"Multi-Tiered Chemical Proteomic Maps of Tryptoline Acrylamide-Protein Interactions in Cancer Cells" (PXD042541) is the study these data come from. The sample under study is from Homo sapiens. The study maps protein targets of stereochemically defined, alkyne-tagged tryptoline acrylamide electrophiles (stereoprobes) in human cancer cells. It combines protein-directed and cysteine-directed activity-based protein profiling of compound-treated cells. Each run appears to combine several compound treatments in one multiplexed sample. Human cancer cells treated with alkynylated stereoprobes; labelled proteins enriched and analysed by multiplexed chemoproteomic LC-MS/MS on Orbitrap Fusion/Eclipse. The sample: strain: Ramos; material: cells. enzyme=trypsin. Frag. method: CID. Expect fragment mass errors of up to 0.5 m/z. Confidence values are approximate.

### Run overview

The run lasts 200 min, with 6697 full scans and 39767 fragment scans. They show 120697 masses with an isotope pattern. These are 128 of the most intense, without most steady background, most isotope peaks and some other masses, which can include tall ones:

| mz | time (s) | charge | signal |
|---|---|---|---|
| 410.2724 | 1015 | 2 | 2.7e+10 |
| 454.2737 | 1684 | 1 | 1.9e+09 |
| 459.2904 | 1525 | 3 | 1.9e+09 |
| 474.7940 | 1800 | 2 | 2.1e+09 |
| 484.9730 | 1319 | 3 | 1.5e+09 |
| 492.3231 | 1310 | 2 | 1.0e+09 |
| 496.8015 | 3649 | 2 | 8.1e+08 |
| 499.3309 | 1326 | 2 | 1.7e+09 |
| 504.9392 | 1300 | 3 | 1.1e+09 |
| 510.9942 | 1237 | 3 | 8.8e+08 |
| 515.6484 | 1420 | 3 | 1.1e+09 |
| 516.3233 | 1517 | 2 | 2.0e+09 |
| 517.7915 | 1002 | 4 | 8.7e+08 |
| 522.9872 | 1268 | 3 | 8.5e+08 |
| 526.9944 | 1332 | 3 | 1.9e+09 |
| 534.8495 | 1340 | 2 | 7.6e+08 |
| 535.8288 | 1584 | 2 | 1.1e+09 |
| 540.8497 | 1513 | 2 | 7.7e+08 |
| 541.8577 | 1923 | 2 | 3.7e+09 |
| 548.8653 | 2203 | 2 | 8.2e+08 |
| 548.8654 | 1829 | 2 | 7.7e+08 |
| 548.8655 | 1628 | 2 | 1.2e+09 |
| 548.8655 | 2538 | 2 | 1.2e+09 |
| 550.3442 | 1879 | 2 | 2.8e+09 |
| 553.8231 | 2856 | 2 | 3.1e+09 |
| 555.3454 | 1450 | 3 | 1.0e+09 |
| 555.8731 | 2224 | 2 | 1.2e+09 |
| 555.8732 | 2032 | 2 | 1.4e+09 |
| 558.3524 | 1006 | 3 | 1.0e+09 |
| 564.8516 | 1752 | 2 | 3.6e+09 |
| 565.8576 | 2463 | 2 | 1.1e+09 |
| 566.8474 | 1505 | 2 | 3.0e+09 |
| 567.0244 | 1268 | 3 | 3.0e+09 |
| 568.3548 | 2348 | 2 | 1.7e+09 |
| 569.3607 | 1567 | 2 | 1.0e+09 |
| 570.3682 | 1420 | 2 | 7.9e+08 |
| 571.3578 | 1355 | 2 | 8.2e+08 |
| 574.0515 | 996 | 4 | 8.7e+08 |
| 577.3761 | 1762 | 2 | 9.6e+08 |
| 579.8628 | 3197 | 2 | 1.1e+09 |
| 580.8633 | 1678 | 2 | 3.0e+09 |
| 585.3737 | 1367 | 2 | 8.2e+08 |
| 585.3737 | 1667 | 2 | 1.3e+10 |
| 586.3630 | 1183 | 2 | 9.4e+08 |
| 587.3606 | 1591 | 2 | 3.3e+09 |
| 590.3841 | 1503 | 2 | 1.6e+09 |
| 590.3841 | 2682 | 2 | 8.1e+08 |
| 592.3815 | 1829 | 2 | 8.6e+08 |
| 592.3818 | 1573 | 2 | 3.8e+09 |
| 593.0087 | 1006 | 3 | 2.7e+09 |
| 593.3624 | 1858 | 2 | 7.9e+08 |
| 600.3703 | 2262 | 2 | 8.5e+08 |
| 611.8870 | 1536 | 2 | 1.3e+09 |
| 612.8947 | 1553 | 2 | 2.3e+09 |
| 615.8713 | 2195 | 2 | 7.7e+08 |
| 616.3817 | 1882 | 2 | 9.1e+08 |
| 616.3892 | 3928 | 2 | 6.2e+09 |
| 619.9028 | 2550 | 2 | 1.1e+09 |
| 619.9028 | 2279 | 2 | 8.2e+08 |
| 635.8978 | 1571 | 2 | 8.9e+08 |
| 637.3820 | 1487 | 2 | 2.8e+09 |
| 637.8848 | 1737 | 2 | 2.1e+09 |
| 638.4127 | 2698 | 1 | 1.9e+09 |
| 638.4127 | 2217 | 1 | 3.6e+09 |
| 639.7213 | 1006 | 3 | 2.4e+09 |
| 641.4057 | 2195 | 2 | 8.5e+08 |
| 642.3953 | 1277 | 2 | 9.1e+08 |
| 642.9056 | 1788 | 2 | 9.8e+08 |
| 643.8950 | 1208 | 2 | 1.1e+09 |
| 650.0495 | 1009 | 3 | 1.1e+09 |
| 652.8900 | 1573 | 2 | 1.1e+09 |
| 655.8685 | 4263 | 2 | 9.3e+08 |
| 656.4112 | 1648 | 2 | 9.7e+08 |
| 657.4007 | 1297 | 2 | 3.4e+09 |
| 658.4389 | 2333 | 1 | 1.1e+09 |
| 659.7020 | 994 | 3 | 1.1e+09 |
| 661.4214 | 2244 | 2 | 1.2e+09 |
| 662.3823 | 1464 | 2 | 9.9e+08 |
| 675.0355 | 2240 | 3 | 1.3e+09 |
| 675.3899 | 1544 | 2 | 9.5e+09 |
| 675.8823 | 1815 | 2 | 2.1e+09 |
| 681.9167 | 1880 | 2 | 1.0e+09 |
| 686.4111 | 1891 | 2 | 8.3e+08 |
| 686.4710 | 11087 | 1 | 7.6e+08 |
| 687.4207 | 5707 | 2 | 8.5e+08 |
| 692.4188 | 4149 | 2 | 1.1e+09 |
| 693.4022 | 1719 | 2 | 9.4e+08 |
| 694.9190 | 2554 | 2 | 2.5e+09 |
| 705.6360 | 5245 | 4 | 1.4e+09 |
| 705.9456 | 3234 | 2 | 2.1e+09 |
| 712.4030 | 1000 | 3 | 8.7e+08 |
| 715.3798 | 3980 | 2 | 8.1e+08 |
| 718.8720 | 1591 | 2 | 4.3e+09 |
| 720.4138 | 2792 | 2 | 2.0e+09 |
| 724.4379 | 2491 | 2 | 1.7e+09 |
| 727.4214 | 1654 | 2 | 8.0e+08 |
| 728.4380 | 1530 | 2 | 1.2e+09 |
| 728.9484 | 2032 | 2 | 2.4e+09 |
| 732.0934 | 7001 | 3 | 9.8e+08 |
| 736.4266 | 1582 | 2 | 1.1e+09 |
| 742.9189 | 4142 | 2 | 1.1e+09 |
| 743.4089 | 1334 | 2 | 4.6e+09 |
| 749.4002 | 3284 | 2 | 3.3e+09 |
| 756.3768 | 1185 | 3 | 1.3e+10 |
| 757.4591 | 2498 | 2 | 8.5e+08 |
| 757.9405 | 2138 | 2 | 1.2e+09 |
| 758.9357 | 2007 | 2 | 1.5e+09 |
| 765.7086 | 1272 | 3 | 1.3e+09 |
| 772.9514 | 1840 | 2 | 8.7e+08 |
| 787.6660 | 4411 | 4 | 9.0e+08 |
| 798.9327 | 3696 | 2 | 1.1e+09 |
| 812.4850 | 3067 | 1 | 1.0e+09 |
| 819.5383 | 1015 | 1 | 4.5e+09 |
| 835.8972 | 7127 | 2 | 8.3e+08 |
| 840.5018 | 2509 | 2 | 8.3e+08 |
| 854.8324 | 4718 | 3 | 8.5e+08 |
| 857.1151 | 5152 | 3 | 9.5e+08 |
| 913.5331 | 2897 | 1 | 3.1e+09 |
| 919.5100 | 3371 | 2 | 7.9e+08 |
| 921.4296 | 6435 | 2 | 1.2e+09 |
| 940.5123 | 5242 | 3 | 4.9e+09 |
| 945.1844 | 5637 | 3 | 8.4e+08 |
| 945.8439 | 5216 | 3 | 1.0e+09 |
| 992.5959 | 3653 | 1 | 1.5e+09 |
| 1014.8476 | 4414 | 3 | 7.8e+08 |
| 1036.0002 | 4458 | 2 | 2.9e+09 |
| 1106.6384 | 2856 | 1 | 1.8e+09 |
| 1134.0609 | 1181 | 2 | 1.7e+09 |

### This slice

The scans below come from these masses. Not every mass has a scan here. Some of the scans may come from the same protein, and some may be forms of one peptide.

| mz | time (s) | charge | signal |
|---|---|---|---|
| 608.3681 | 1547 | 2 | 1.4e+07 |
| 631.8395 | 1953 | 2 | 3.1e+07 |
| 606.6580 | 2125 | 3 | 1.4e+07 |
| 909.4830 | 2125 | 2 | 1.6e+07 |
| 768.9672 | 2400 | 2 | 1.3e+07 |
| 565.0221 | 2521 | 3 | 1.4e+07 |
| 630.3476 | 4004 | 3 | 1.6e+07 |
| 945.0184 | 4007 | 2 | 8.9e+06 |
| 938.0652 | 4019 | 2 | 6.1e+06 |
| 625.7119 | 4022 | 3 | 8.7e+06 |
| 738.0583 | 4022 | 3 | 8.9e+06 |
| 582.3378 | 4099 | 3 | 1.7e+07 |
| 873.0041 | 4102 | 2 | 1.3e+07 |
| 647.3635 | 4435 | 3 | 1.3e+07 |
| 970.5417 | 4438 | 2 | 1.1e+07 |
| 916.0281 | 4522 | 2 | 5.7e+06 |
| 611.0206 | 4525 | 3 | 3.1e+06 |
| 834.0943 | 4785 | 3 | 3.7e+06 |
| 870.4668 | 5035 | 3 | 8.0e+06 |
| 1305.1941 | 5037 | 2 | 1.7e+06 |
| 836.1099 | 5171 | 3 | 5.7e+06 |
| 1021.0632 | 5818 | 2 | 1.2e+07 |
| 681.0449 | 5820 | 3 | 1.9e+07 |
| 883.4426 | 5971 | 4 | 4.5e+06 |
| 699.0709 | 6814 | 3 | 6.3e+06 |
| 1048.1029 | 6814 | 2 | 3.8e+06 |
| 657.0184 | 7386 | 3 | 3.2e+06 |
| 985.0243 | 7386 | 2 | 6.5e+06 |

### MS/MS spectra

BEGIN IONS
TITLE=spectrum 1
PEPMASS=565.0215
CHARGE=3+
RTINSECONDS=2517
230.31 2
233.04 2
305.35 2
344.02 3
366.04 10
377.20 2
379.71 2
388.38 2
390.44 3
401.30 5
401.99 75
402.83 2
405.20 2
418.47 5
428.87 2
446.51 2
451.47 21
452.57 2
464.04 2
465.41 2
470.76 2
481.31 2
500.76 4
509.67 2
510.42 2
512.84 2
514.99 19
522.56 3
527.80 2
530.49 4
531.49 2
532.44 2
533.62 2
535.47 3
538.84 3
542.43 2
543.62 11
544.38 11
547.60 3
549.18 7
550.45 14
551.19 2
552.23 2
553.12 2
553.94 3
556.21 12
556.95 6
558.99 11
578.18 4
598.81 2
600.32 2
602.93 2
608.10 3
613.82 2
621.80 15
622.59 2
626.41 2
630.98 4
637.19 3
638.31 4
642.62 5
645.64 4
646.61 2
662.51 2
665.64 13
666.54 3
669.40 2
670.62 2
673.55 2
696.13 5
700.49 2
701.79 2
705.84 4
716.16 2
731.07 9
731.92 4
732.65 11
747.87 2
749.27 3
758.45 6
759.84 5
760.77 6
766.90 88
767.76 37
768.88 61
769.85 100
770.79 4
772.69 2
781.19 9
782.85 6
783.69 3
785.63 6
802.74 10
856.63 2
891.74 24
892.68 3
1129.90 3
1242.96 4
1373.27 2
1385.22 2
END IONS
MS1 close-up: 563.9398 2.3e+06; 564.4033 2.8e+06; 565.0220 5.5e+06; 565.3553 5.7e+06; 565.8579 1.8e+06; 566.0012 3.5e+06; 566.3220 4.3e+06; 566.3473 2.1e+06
Proposed peptides:
#1 (+304.21)-LIRDPETIK(+304.21) | fairly high, 95%
From: Serine-protein kinase ATM (ATM, Q13315)
Peak labels: 401.99: b4++ | 891.74: y5 | 451.47: y1 | 514.99: b6++ | 621.80: b8++ | 665.64: y3 | 802.74: b4 | 418.47: b1 | 1242.96: b8 | 666.54: y3 iso1 | 547.60: y2-NH3 | 892.68: y5 iso1 | 1129.90: b7 | 390.44: a1 | 670.62: b3-NH3 | 446.51: y5++ | 452.57: y1 iso1

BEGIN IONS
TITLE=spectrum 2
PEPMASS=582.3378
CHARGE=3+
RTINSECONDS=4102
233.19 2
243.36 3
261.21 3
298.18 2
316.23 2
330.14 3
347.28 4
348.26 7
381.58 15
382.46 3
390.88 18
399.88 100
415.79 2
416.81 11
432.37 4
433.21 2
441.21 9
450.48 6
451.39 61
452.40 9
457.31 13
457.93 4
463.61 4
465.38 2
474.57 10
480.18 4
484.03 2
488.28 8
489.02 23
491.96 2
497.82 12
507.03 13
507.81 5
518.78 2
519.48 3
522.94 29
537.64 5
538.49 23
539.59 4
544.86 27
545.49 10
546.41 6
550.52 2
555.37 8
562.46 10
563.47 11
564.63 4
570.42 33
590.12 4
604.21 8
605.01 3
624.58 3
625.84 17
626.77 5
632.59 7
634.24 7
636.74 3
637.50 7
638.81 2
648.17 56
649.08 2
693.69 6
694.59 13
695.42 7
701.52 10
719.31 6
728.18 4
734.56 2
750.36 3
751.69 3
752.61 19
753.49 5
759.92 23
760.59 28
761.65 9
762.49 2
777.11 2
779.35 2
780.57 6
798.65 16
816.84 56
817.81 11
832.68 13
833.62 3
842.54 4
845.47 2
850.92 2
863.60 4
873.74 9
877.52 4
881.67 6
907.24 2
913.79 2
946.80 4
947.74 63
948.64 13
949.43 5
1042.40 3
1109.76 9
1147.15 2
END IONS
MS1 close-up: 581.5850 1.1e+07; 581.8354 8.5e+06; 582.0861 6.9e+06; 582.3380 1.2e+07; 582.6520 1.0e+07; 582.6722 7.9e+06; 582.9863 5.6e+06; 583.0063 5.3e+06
Proposed peptides:
#1 (+304.21)-TLLEADPYSK(+304.21) | high, 99%
From: Serine-protein kinase ATM (ATM, Q13315)
Peak labels: 399.88: y4++ | 947.74: b6 | 451.39: y1 | 648.17: b9++ | 522.94: b7++ | 538.49: y2 | 798.65: y4 | 381.58: b4++ | 948.64: b6 iso1 | 832.68: b5 | 457.31: y5++ | 416.81: b5++ | 474.57: b6++ | 701.52: y3 | 452.40: y1 iso1 | 632.59: b3 | 780.57: y4-H2O | 539.59: y2 iso1 | 519.48: b2 | 833.62: b5 iso1

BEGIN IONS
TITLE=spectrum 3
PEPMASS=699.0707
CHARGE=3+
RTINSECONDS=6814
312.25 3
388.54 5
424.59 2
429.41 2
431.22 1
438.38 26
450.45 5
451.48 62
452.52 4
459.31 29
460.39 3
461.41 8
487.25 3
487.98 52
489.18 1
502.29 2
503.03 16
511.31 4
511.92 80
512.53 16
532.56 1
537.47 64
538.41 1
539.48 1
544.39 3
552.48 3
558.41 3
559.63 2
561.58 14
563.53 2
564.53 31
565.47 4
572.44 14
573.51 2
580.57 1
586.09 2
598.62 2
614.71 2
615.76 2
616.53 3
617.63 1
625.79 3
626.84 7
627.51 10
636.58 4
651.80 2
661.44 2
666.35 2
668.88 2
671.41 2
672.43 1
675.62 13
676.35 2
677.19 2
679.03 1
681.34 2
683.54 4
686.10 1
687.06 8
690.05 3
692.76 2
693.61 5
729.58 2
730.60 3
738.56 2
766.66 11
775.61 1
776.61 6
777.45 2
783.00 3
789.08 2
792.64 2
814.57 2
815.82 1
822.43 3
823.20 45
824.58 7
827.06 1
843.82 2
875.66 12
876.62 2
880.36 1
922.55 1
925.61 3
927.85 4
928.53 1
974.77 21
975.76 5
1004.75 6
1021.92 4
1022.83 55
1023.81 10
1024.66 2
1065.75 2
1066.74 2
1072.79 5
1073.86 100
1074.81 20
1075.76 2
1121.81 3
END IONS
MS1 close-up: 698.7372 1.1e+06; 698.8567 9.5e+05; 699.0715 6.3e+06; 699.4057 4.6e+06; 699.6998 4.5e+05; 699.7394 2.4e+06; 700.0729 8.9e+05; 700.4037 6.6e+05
Proposed peptides:
#1 (+304.21)-NLEDVVVPTMEIK(+304.21) | high, 99%
From: Serine-protein kinase ATM (ATM, Q13315)
Peak labels: 1073.86: b7 | 511.92: y6++ | 537.47: b7++ | 451.48: y1 | 1022.83: y6 | 487.98: b6++ | 823.20: b12++ | 564.53: y2 | 438.38: b5++ | 974.77: b6 | 1074.81: b7 iso1 | 503.03: y6-H2O++ | 561.58: y7++ | 675.62: y3-H2O | 875.66: b5 | 766.66: b11++ | 1023.81: y6 iso1 | 627.51: b9-H2O++ | 824.58: y4 | 776.61: b4 | 975.76: b6 iso1 | 565.47: y2 iso1 | 452.52: y1 iso1 | 636.58: b9++ | 1121.81: y7 | 925.61: y5 | 777.45: b4 iso1 | 586.09: b8++ | 876.62: b5 iso1

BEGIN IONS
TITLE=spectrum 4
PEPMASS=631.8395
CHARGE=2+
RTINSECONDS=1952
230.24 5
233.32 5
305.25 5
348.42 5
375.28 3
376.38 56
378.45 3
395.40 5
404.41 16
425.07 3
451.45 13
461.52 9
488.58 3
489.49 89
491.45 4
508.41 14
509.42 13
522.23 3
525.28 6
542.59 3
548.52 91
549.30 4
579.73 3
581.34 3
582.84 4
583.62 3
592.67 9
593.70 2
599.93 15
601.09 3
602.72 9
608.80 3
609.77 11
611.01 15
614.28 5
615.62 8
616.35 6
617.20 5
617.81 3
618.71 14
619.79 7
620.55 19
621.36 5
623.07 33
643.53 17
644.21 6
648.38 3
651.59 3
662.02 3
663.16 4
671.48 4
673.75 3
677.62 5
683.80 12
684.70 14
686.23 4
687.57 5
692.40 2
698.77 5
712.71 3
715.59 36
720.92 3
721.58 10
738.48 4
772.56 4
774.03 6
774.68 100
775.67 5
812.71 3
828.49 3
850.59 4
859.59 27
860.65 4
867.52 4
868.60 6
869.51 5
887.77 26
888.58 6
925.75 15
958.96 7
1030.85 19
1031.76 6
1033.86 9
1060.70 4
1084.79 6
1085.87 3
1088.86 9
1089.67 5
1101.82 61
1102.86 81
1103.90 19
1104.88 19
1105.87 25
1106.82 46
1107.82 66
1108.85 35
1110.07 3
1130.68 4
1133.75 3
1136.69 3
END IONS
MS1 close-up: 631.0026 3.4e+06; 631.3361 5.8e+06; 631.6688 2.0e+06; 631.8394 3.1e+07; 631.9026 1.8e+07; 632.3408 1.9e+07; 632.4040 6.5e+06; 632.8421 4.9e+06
Proposed peptides:
#1 (+304.21)-VSETFGYR | fairly high, 90%
From: Serine-protein kinase ATM (ATM, Q13315)
Peak labels: 376.38: a1 | 623.07: parent-H2O++ | 859.59: y7 | 620.55: b3 | 643.53: y5 | 404.41: b1 | 925.75: b6 | 721.58: b4 | 592.67: a3 | 1088.86: b7 | 868.60: b5 | 1089.67: b7 iso1 | 395.40: y3 | 621.36: b3 iso1 | 1060.70: a7 | 772.56: y6 | 860.65: y7 iso1 | 850.59: b5-H2O | 491.45: b2

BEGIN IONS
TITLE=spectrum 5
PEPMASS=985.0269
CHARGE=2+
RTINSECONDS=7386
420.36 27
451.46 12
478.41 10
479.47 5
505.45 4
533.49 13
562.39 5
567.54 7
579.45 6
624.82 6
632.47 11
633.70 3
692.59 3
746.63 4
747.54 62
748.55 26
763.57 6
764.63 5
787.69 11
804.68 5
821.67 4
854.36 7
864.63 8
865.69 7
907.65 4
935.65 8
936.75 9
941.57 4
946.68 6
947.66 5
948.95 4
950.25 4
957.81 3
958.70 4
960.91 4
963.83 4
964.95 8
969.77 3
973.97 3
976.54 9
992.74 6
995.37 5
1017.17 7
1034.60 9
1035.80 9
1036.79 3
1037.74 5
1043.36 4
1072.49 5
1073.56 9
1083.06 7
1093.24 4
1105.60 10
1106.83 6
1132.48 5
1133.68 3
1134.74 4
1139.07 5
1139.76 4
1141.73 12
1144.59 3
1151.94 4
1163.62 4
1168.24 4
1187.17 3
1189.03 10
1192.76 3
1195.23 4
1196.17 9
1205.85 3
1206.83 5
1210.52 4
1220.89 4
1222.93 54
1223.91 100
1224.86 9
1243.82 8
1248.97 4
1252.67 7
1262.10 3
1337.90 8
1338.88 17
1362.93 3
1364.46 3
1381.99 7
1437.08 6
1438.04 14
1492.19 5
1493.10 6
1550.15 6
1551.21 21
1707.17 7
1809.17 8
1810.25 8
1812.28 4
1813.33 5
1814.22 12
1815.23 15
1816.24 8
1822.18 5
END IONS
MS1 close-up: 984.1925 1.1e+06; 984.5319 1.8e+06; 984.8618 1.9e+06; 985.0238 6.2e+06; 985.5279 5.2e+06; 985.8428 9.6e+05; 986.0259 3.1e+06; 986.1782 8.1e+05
Proposed peptides:
#1 (+304.21)-DIVDGMGITGVEGVFR | high, 99%
From: Serine-protein kinase ATM (ATM, Q13315)
Peak labels: 747.54: b4 | 1222.93: y12 | 420.36: b1 | 748.55: b4 iso1 | 533.49: b2 | 632.47: b3 | 478.41: y4 | 1105.60: b8 | 1034.60: y10 | 935.65: b6 | 864.63: y8 | 763.57: y7 | 992.74: b7 | 804.68: b5 | 1206.83: b9 | 907.65: a6 | 505.45: a2 | 1362.93: b11

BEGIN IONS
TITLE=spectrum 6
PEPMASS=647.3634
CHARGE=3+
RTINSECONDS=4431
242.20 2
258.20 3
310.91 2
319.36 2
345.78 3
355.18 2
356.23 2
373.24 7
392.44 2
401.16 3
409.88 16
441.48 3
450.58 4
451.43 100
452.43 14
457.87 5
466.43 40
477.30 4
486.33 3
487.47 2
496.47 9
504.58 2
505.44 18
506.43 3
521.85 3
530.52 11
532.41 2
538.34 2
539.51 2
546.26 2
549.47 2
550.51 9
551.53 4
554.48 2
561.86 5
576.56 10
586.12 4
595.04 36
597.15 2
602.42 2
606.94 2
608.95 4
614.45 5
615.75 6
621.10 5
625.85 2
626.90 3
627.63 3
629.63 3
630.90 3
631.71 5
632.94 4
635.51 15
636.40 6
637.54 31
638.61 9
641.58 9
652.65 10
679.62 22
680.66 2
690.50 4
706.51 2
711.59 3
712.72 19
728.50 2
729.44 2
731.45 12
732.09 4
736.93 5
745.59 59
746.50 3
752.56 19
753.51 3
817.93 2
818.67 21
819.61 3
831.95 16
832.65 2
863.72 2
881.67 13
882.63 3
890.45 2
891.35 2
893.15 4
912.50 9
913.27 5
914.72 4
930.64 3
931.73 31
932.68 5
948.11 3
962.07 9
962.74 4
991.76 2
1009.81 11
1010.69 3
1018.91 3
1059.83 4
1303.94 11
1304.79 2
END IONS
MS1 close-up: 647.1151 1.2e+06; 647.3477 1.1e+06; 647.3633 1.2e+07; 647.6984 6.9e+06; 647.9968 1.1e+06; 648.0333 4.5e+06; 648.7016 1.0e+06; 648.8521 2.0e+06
Proposed peptides:
#1 (+304.21)-SIANQIQEDWK(+304.21) | high, 99%
From: Serine-protein kinase ATM (ATM, Q13315)
Peak labels: 451.43: y1 | 745.59: b10++ | 466.43: b6++ | 595.04: b8++ | 931.73: b6 | 637.54: y2 | 818.67: b5 | 752.56: y3 | 505.44: y5++ or b2 | 409.88: b5++ | 452.43: y1 iso1 | 881.67: y4 | 1303.94: b9 | 530.52: b7++ | 1009.81: y5 | 576.56: b3 | 652.65: b9++ | 638.61: y2 iso1 | 641.58: parent-H2O+++ | 496.47: y5-H2O++ | 932.68: b6 iso1 | 914.72: b6-NH3 | 1059.83: b7 | 690.50: b4 | 753.51: y3 iso1 | 882.63: y4 iso1 | 819.61: b5 iso1 | 1010.69: y5 iso1 | 392.44: b1 | 1304.79: b9 iso1

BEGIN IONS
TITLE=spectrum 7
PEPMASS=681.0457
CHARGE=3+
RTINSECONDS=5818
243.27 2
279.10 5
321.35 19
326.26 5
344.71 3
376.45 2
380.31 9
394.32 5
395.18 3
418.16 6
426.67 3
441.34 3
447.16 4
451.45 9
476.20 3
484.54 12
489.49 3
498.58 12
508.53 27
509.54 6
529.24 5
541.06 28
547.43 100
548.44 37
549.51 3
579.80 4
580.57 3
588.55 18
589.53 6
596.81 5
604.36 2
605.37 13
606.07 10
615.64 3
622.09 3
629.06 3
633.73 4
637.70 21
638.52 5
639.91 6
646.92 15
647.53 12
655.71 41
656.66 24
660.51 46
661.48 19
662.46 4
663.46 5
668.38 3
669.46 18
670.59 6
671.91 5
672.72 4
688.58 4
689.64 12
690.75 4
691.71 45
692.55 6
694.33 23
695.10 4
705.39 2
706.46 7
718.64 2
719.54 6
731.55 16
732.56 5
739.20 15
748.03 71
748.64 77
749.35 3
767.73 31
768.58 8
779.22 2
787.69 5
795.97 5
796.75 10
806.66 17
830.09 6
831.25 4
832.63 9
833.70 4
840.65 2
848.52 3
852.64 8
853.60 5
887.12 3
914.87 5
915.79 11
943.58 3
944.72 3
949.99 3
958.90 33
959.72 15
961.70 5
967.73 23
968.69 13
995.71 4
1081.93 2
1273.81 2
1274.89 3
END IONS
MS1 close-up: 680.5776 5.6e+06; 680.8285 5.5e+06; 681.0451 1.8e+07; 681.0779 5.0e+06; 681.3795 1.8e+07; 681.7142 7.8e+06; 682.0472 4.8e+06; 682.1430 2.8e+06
Proposed peptides:
#1 (+304.21)-ALVTYDLETAIPSSTR | high, 99%
From: Serine-protein kinase ATM (ATM, Q13315)
Peak labels: 547.43: y5 | 748.03: b11++ | 660.51: y6 | 691.71: b10++ | 655.71: b9++ | 548.44: y5 iso1 | 541.06: b7++ | 967.73: b6 | 661.48: y6 iso1 | 588.55: b3 | 731.55: y7 | 646.92: b9-H2O++ | 739.20: b11-H2O++ | 605.37: b8++ | 968.69: b6 iso1 | 484.54: b6++ | 689.64: b4 | 796.75: b12++ | 832.63: y8 | 852.64: b5 | 589.53: b3 iso1 | 732.56: y7 iso1 | 853.60: b5 iso1 | 961.70: y9 | 690.75: b4 iso1 | 489.49: b2 | 376.45: b1

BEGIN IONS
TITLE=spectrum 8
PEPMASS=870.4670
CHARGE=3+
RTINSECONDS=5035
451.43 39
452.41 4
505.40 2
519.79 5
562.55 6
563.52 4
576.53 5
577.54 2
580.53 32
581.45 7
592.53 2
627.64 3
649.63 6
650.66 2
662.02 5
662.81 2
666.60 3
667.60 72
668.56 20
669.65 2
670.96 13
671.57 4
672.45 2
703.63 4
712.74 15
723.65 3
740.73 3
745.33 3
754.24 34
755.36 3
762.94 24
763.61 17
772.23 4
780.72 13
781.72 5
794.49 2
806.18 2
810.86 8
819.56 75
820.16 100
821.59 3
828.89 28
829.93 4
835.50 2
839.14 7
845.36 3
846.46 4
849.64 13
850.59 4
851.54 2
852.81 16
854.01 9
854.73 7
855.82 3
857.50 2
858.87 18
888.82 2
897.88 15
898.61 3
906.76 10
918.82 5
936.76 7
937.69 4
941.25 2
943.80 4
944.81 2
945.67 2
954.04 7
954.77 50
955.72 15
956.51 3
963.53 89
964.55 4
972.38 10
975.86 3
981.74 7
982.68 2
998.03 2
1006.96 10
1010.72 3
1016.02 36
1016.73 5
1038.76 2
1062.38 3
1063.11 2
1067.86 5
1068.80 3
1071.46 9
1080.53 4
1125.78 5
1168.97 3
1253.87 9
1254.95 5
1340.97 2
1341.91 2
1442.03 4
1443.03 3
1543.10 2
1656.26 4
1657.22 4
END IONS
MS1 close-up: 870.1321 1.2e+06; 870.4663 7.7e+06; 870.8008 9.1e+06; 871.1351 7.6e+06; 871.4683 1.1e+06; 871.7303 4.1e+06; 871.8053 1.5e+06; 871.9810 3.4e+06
Proposed peptides:
#1 (+304.21)-SLAFEEGSQSTTISSLSEK(+304.21) | high, 99%
From: Serine-protein kinase ATM (ATM, Q13315)
Peak labels: 819.56: b13-H2O++ | 667.60: y3 | 954.77: y6 | 451.43: y1 | 1016.02: b17++ | 580.53: y2 | 828.89: b13++ | 762.94: b12-H2O++ | 668.56: y3 iso1 | 852.81: b5 | 955.72: y6 iso1 | 712.74: b11-H2O++ | 780.72: y4 | 670.96: b10++ | 849.64: y5-H2O | 906.76: b15-H2O++ | 1006.96: b17-H2O++ | 972.38: b16++ | 1253.87: b9 | 1071.46: b18-H2O++ | 854.01: b5 iso1 | 981.74: b6 | 936.76: y6-H2O | 581.45: y2 iso1 | 562.55: y2-H2O | 1067.86: y7 | 1254.95: b9 iso1 | 1125.78: b8 | 781.72: y4 iso1 | 576.53: b3 | 850.59: y5-H2O iso1 | 452.41: y1 iso1 | 1442.03: b11 | 723.65: b4 | 1443.03: b11 iso1 | 1168.97: y8 | 1068.80: y7 iso1 | 982.68: b6 iso1 | 1543.10: b12 | 1340.97: b10 | 1341.91: b10 iso1 | 1038.76: b7 | 577.54: b3 iso1

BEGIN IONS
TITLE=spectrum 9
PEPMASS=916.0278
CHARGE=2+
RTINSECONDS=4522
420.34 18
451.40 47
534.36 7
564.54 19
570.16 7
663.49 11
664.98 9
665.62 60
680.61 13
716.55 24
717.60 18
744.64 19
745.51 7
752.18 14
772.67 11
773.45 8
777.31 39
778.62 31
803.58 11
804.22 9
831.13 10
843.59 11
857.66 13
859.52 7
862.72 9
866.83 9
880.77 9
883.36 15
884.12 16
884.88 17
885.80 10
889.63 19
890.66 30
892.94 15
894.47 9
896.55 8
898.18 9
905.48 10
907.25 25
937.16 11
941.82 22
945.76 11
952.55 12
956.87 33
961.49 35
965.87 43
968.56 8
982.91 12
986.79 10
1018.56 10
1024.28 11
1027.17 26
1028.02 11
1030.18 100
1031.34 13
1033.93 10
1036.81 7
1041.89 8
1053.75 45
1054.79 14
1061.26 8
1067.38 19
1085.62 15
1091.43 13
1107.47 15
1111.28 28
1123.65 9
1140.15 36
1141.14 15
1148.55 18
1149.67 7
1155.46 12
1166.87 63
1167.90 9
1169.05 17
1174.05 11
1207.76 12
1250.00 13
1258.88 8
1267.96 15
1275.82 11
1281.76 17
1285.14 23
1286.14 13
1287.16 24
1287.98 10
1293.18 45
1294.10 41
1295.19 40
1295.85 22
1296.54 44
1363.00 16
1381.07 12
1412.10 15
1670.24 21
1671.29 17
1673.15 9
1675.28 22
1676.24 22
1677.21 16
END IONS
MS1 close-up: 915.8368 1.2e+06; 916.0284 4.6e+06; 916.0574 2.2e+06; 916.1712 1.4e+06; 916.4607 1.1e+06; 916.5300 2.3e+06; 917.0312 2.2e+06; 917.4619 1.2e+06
Proposed peptides:
#1 (+304.21)-DNENLYITIK(+304.21) | high, 99%
From: Serine-protein kinase ATM (ATM, Q13315)
Peak labels: 1166.87: b7 | 665.62: y3 | 451.40: y1 | 1053.75: b6 | 777.31: b4 | 778.62: y4 | 890.66: b5 | 907.25: parent-H2O++ | 941.82: y5 | 564.54: y2 | 420.34: b1 | 1169.05: y7 | 1267.96: b8 | 1412.10: y9 | 1381.07: b9 | 663.49: b3 | 1167.90: b7 iso1 | 534.36: b2

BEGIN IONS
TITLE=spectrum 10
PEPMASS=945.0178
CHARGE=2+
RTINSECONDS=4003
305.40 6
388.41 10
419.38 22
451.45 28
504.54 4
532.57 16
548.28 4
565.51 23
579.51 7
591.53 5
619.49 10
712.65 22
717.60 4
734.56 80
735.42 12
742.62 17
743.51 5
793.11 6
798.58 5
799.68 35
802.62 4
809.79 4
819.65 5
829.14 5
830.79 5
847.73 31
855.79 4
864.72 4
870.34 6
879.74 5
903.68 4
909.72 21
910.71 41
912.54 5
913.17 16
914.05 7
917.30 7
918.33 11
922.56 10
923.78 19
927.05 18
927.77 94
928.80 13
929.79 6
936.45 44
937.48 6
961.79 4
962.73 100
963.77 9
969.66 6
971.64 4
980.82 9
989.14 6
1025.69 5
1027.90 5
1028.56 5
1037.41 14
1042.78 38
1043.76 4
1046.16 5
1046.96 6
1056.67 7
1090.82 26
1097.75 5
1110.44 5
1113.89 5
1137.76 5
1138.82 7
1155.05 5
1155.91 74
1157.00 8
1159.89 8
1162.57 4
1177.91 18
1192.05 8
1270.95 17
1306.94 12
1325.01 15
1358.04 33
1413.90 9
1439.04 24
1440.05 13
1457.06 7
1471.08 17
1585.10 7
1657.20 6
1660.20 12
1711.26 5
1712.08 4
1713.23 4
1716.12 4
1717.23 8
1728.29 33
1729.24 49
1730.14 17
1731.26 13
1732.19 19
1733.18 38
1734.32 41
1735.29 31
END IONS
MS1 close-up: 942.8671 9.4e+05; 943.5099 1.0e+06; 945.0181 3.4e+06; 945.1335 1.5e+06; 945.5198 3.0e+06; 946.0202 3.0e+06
Proposed peptides:
#1 (+304.21)-NLSDIDQSFNK(+304.21) | high, 99%
From: Serine-protein kinase ATM (ATM, Q13315)
Peak labels: 962.73: b6 | 927.77: y5 | 734.56: b4 | 1155.91: y7 | 936.45: parent-H2O++ | 1042.78: y6 | 799.68: y4 | 1358.04: y9 | 847.73: b5 | 451.45: y1 | 1090.82: b7 | 1439.04: b10 | 565.51: y2 | 712.65: y3 | 419.38: b1 | 909.72: y5-H2O | 1177.91: b8 | 1471.08: y10 | 1270.95: y8 | 532.57: b2 | 1325.01: b9 | 928.80: y5 iso1 | 1440.05: b10 iso1 | 1306.94: b9-H2O | 735.42: b4 iso1 | 619.49: b3 | 963.77: b6 iso1 | 1159.89: b8-H2O | 1157.00: y7 iso1 | 1138.82: y7-NH3 | 591.53: a3 | 1137.76: y7-H2O | 830.79: b5-NH3 | 1025.69: y6-NH3 | 1043.76: y6 iso1 | 504.54: a2 | 717.60: b4-NH3

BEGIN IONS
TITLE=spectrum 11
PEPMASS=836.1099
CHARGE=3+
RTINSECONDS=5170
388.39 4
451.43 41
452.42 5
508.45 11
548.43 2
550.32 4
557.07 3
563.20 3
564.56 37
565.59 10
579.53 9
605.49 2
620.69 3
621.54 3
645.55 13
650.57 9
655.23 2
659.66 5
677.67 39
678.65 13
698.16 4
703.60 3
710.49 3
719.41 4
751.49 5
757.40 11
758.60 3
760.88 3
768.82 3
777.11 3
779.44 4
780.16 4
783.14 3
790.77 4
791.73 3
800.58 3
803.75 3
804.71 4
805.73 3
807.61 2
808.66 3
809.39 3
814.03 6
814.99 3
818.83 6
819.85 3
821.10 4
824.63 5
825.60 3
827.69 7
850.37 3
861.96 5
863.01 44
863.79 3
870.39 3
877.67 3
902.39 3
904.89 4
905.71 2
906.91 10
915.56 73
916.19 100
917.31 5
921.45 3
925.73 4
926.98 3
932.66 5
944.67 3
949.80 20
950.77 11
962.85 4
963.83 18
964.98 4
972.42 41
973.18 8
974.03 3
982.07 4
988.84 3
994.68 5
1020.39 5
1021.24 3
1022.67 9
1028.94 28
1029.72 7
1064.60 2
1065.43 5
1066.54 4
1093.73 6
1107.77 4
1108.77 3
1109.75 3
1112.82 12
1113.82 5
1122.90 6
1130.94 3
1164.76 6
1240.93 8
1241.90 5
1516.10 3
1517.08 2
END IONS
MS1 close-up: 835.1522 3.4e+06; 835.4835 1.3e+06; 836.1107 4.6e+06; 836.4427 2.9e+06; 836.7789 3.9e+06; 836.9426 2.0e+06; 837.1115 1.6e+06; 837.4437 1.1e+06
Proposed peptides:
#1 (+304.21)-DSSNGAIYGADC(+57.02)SNILLK(+304.21) | high, 99%
From: Serine-protein kinase ATM (ATM, Q13315)
Peak labels: 915.56: b15++ | 972.42: b16++ | 451.43: y1 | 677.67: y3 | 564.56: y2 | 1028.94: b17++ | 949.80: b7 | 1112.82: b8 | 950.77: b7 iso1 | 565.59: y2 iso1 | 906.91: b15-H2O++ | 1240.93: b10 | 452.42: y1 iso1 | 1241.90: b10 iso1 | 1113.82: b8 iso1 | 904.89: y5 | 698.16: y10++ | 790.77: y4 | 905.71: y5 iso1

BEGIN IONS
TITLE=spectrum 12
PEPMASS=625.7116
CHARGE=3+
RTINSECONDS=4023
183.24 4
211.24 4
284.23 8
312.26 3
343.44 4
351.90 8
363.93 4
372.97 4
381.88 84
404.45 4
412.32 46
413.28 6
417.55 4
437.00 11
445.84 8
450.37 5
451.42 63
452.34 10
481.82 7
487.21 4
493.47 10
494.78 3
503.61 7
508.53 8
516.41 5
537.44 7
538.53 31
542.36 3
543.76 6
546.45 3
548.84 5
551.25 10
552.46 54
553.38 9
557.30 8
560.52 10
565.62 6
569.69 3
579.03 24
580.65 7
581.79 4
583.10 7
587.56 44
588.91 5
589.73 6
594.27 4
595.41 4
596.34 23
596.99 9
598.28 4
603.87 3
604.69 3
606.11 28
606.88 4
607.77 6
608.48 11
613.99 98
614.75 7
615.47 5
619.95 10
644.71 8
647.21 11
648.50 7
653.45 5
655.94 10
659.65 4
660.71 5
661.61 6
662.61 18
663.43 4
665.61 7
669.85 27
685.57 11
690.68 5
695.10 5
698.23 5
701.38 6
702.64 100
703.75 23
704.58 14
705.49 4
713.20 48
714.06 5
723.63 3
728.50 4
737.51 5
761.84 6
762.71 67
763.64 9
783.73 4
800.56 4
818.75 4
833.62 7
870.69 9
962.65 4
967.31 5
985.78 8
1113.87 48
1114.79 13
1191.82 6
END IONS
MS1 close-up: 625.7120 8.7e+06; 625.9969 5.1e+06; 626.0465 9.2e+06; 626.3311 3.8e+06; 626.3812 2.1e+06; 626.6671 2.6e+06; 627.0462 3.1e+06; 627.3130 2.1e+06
Proposed peptides:
#1 (+304.21)-GINIPADQPITK(+304.21) | high, 99%
From: Serine-protein kinase ATM (ATM, Q13315)
Peak labels: 702.64: b4 | 381.88: y4++ | 762.71: y4 | 451.42: y1 | 552.46: y2 | 1113.87: b8 | 713.20: b11++ | 587.56: y8++ | 606.11: b9++ | 703.75: b4 iso1 | 662.61: b10++ | 1114.79: b8 iso1 | 685.57: b4-NH3 | 493.47: b7++ | 452.34: y1 iso1 | 619.95: parent-H2O+++ | 870.69: b6 | 763.64: y4 iso1 | 553.38: y2 iso1 | 596.99: b9-H2O++ | 351.90: b4++ | 985.78: b7 | 665.61: y3 | 503.61: y6++

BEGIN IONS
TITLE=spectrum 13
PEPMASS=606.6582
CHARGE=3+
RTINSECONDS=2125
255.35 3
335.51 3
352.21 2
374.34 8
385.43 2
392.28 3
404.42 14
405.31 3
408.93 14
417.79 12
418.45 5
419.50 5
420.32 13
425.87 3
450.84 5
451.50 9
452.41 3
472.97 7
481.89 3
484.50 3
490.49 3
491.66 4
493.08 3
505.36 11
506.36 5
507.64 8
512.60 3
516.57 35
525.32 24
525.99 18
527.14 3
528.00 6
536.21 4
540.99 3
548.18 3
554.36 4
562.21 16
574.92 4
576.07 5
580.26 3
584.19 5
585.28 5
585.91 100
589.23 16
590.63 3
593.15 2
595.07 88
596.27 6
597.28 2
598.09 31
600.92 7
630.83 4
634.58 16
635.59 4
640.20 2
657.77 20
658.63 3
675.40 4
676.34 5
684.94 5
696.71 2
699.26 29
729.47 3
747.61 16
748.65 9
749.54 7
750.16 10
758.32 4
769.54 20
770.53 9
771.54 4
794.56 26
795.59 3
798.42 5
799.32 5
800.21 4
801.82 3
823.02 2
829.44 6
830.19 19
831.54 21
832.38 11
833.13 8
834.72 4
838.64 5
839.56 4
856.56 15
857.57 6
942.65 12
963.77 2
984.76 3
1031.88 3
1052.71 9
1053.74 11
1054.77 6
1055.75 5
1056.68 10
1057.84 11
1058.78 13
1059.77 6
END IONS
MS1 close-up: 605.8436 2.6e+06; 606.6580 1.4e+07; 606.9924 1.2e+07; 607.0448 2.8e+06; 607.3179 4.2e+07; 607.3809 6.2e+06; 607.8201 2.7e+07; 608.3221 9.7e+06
Proposed peptides:
#1 (+304.21)-SLEISQSYTTTQR | high, 99%
From: Serine-protein kinase ATM (ATM, Q13315)
Peak labels: 516.57: b7-H2O++ | 598.09: b8-H2O++ | 525.32: b7++ | 769.54: y6 | 657.77: b9++ or y11++ | 634.58: b3 | 747.61: b4 | 856.56: y7 | 404.42: y3 | 505.36: y4 | 770.53: y6 iso1 | 748.65: b4 iso1 | 857.57: y7 iso1 | 635.59: b3 iso1 | 834.72: b5 | 392.28: b1 | 405.31: y3 iso1 | 385.43: y6++

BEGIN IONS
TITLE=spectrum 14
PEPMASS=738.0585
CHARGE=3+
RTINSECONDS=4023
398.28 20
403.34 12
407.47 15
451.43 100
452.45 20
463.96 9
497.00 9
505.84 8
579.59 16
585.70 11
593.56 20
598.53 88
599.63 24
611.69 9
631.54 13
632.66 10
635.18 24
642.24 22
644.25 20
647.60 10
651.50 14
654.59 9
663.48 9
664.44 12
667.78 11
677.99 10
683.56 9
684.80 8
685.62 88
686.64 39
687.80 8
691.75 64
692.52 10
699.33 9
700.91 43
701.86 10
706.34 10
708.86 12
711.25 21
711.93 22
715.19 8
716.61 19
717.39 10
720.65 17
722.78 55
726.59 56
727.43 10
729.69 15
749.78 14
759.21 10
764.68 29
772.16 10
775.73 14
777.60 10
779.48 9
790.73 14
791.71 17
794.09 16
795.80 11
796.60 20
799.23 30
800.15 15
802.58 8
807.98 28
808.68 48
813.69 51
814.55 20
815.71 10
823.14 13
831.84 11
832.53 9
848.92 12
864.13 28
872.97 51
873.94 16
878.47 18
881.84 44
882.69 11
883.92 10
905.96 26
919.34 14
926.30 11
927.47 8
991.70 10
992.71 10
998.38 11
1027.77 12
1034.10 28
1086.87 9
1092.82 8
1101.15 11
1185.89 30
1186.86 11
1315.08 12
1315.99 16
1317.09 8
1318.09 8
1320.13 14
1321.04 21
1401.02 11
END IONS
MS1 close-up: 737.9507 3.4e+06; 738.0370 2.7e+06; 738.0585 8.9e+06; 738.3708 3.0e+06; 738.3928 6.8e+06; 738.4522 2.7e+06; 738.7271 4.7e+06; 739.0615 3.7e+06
Proposed peptides:
#1 VDHTGEYGNLVTIQSFK(+304.21) | high, 99%
From: Serine-protein kinase ATM (ATM, Q13315)
Peak labels: 451.43: y1 | 598.53: y2 | 685.62: y3 | 691.75: b13-H2O++ | 813.69: y4 | 881.84: b16++ | 686.64: y3 iso1 | 764.68: b14++ | 807.98: b15++ | 599.63: y2 iso1 | 593.56: b11++ | 644.25: b12++ | 814.55: y4 iso1 | 452.45: y1 iso1 | 1027.77: y6 | 706.34: y10++ | 802.58: b7

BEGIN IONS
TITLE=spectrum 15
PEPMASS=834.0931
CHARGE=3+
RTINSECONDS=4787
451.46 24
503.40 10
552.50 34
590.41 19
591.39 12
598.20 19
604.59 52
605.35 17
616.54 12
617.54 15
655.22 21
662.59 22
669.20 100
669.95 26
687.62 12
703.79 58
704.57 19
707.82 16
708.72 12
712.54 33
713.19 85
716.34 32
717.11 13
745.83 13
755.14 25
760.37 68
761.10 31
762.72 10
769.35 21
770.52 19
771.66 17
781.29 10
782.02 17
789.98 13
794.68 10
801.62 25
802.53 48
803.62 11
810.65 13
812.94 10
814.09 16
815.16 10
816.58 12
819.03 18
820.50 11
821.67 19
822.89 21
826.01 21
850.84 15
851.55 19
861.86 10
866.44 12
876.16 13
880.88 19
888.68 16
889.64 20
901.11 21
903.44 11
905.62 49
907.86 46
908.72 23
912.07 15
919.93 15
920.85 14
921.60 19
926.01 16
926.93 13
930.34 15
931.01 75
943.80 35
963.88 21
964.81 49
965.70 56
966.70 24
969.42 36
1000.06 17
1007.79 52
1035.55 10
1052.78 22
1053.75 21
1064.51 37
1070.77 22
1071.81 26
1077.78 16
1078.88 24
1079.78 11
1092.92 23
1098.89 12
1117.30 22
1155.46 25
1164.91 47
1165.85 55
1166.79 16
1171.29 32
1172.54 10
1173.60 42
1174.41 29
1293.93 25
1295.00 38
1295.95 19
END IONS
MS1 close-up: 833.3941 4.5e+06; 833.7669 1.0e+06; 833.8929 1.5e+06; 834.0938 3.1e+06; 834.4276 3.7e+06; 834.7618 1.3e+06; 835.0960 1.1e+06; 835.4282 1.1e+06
Proposed peptides:
#1 (+304.21)-EVEGTSYHESLYNALQSLR | high, 99%
From: Serine-protein kinase ATM (ATM, Q13315)
Peak labels: 669.20: b9++ | 604.59: b8++ | 964.81: y8 | 1164.91: y10 | 907.86: b13++ or b6 | 712.54: b10++ | 716.34: y12++ | 801.62: y7 | 1293.93: y11 | 662.59: b3 | 1070.77: b7 | 1052.78: b7-H2O | 769.35: b11++ | 889.64: b6-H2O | 1077.78: y9 | 850.84: b12++ | 616.54: y5 | 687.62: y6 | 503.40: y4

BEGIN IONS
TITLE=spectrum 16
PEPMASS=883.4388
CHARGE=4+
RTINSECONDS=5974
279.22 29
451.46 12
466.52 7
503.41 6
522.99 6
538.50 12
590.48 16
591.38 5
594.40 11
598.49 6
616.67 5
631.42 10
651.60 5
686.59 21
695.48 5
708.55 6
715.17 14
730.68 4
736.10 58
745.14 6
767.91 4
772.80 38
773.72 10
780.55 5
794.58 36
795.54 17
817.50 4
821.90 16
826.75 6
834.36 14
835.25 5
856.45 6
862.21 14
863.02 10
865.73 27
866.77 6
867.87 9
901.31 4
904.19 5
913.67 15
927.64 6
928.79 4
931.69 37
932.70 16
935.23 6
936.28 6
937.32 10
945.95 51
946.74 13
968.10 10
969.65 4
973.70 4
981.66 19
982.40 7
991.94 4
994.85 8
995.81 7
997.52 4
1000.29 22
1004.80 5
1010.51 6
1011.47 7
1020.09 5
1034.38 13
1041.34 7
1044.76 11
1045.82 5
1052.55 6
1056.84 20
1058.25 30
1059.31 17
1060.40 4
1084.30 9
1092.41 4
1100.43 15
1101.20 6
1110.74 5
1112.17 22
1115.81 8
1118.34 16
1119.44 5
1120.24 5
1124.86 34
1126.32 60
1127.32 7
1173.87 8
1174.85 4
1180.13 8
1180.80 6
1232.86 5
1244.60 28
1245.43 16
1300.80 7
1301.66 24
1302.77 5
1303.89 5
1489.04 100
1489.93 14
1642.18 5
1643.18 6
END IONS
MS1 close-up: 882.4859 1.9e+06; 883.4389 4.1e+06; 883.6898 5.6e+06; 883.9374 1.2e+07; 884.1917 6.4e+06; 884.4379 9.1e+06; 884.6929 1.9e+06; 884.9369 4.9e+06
Proposed peptides:
#1 (+304.21)-GLDYENK(+304.21)DWC(+57.02)PELEELHYQAAWR | high, 99%
From: Serine-protein kinase ATM (ATM, Q13315)
Peak labels: 945.95: b10++ | 772.80: b8++ or y12++ | 931.69: y7 | 794.58: y6 | 865.73: b9++ | 795.54: y6 iso1 | 932.70: y7 iso1 | 821.90: y13++ | 590.48: b3 | 715.17: b7++ | 1044.76: y8 | 631.42: y5 | 994.85: y15++ | 1173.87: y9 | 1300.80: b16++ | 708.55: y11++ | 522.99: y8++ | 503.41: y4 | 591.38: b3 iso1 | 1045.82: y8 iso1 | 1174.85: y9 iso1

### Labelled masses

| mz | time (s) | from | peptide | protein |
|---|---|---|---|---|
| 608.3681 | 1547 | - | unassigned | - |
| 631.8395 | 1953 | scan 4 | (+304.21)-VSETFGYR | ATM |
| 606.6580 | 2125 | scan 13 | (+304.21)-SLEISQSYTTTQR | ATM |
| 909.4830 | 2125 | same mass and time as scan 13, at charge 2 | (+304.21)-SLEISQSYTTTQR | ATM |
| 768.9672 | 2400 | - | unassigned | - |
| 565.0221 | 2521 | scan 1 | (+304.21)-LIRDPETIK(+304.21) | ATM |
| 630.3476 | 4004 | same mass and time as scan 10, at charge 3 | (+304.21)-NLSDIDQSFNK(+304.21) | ATM |
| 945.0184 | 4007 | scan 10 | (+304.21)-NLSDIDQSFNK(+304.21) | ATM |
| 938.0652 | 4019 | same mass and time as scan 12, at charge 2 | (+304.21)-GINIPADQPITK(+304.21) | ATM |
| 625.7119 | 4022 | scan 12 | (+304.21)-GINIPADQPITK(+304.21) | ATM |
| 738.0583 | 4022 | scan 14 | VDHTGEYGNLVTIQSFK(+304.21) | ATM |
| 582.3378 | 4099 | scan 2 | (+304.21)-TLLEADPYSK(+304.21) | ATM |
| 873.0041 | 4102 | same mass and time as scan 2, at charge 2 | (+304.21)-TLLEADPYSK(+304.21) | ATM |
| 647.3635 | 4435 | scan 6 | (+304.21)-SIANQIQEDWK(+304.21) | ATM |
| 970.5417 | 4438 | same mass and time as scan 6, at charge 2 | (+304.21)-SIANQIQEDWK(+304.21) | ATM |
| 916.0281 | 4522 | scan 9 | (+304.21)-DNENLYITIK(+304.21) | ATM |
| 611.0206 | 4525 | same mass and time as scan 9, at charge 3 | (+304.21)-DNENLYITIK(+304.21) | ATM |
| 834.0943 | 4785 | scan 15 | (+304.21)-EVEGTSYHESLYNALQSLR | ATM |
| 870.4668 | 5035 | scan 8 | (+304.21)-SLAFEEGSQSTTISSLSEK(+304.21) | ATM |
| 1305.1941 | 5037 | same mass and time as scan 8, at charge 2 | (+304.21)-SLAFEEGSQSTTISSLSEK(+304.21) | ATM |
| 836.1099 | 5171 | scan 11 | (+304.21)-DSSNGAIYGADC(+57.02)SNILLK(+304.21) | ATM |
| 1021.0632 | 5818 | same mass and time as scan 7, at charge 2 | (+304.21)-ALVTYDLETAIPSSTR | ATM |
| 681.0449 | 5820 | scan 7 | (+304.21)-ALVTYDLETAIPSSTR | ATM |
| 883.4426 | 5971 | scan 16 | (+304.21)-GLDYENK(+304.21)DWC(+57.02)PELEELHYQAAWR | ATM |
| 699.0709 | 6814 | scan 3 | (+304.21)-NLEDVVVPTMEIK(+304.21) | ATM |
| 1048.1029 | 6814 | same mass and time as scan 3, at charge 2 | (+304.21)-NLEDVVVPTMEIK(+304.21) | ATM |
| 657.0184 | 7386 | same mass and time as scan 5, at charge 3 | (+304.21)-DIVDGMGITGVEGVFR | ATM |
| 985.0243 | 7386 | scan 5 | (+304.21)-DIVDGMGITGVEGVFR | ATM |

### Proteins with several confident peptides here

- Scans 1, 2, 3, 4, 5, 6, 7, 8, 9, 10, 11, 12, 13, 14, 15 and 16: 16 peptides of Serine-protein kinase ATM (ATM, Q13315). These scans cover residues 33-41, 130-147, 363-375, 1048-1057, 1197-1204, 1270-1280, 1551-1560, 1974-1992, 2045-2060, 2083-2105, 2118-2136, 2644-2655, 2658-2687, 2913-2928 and 2994-3004 of its 3056 residues.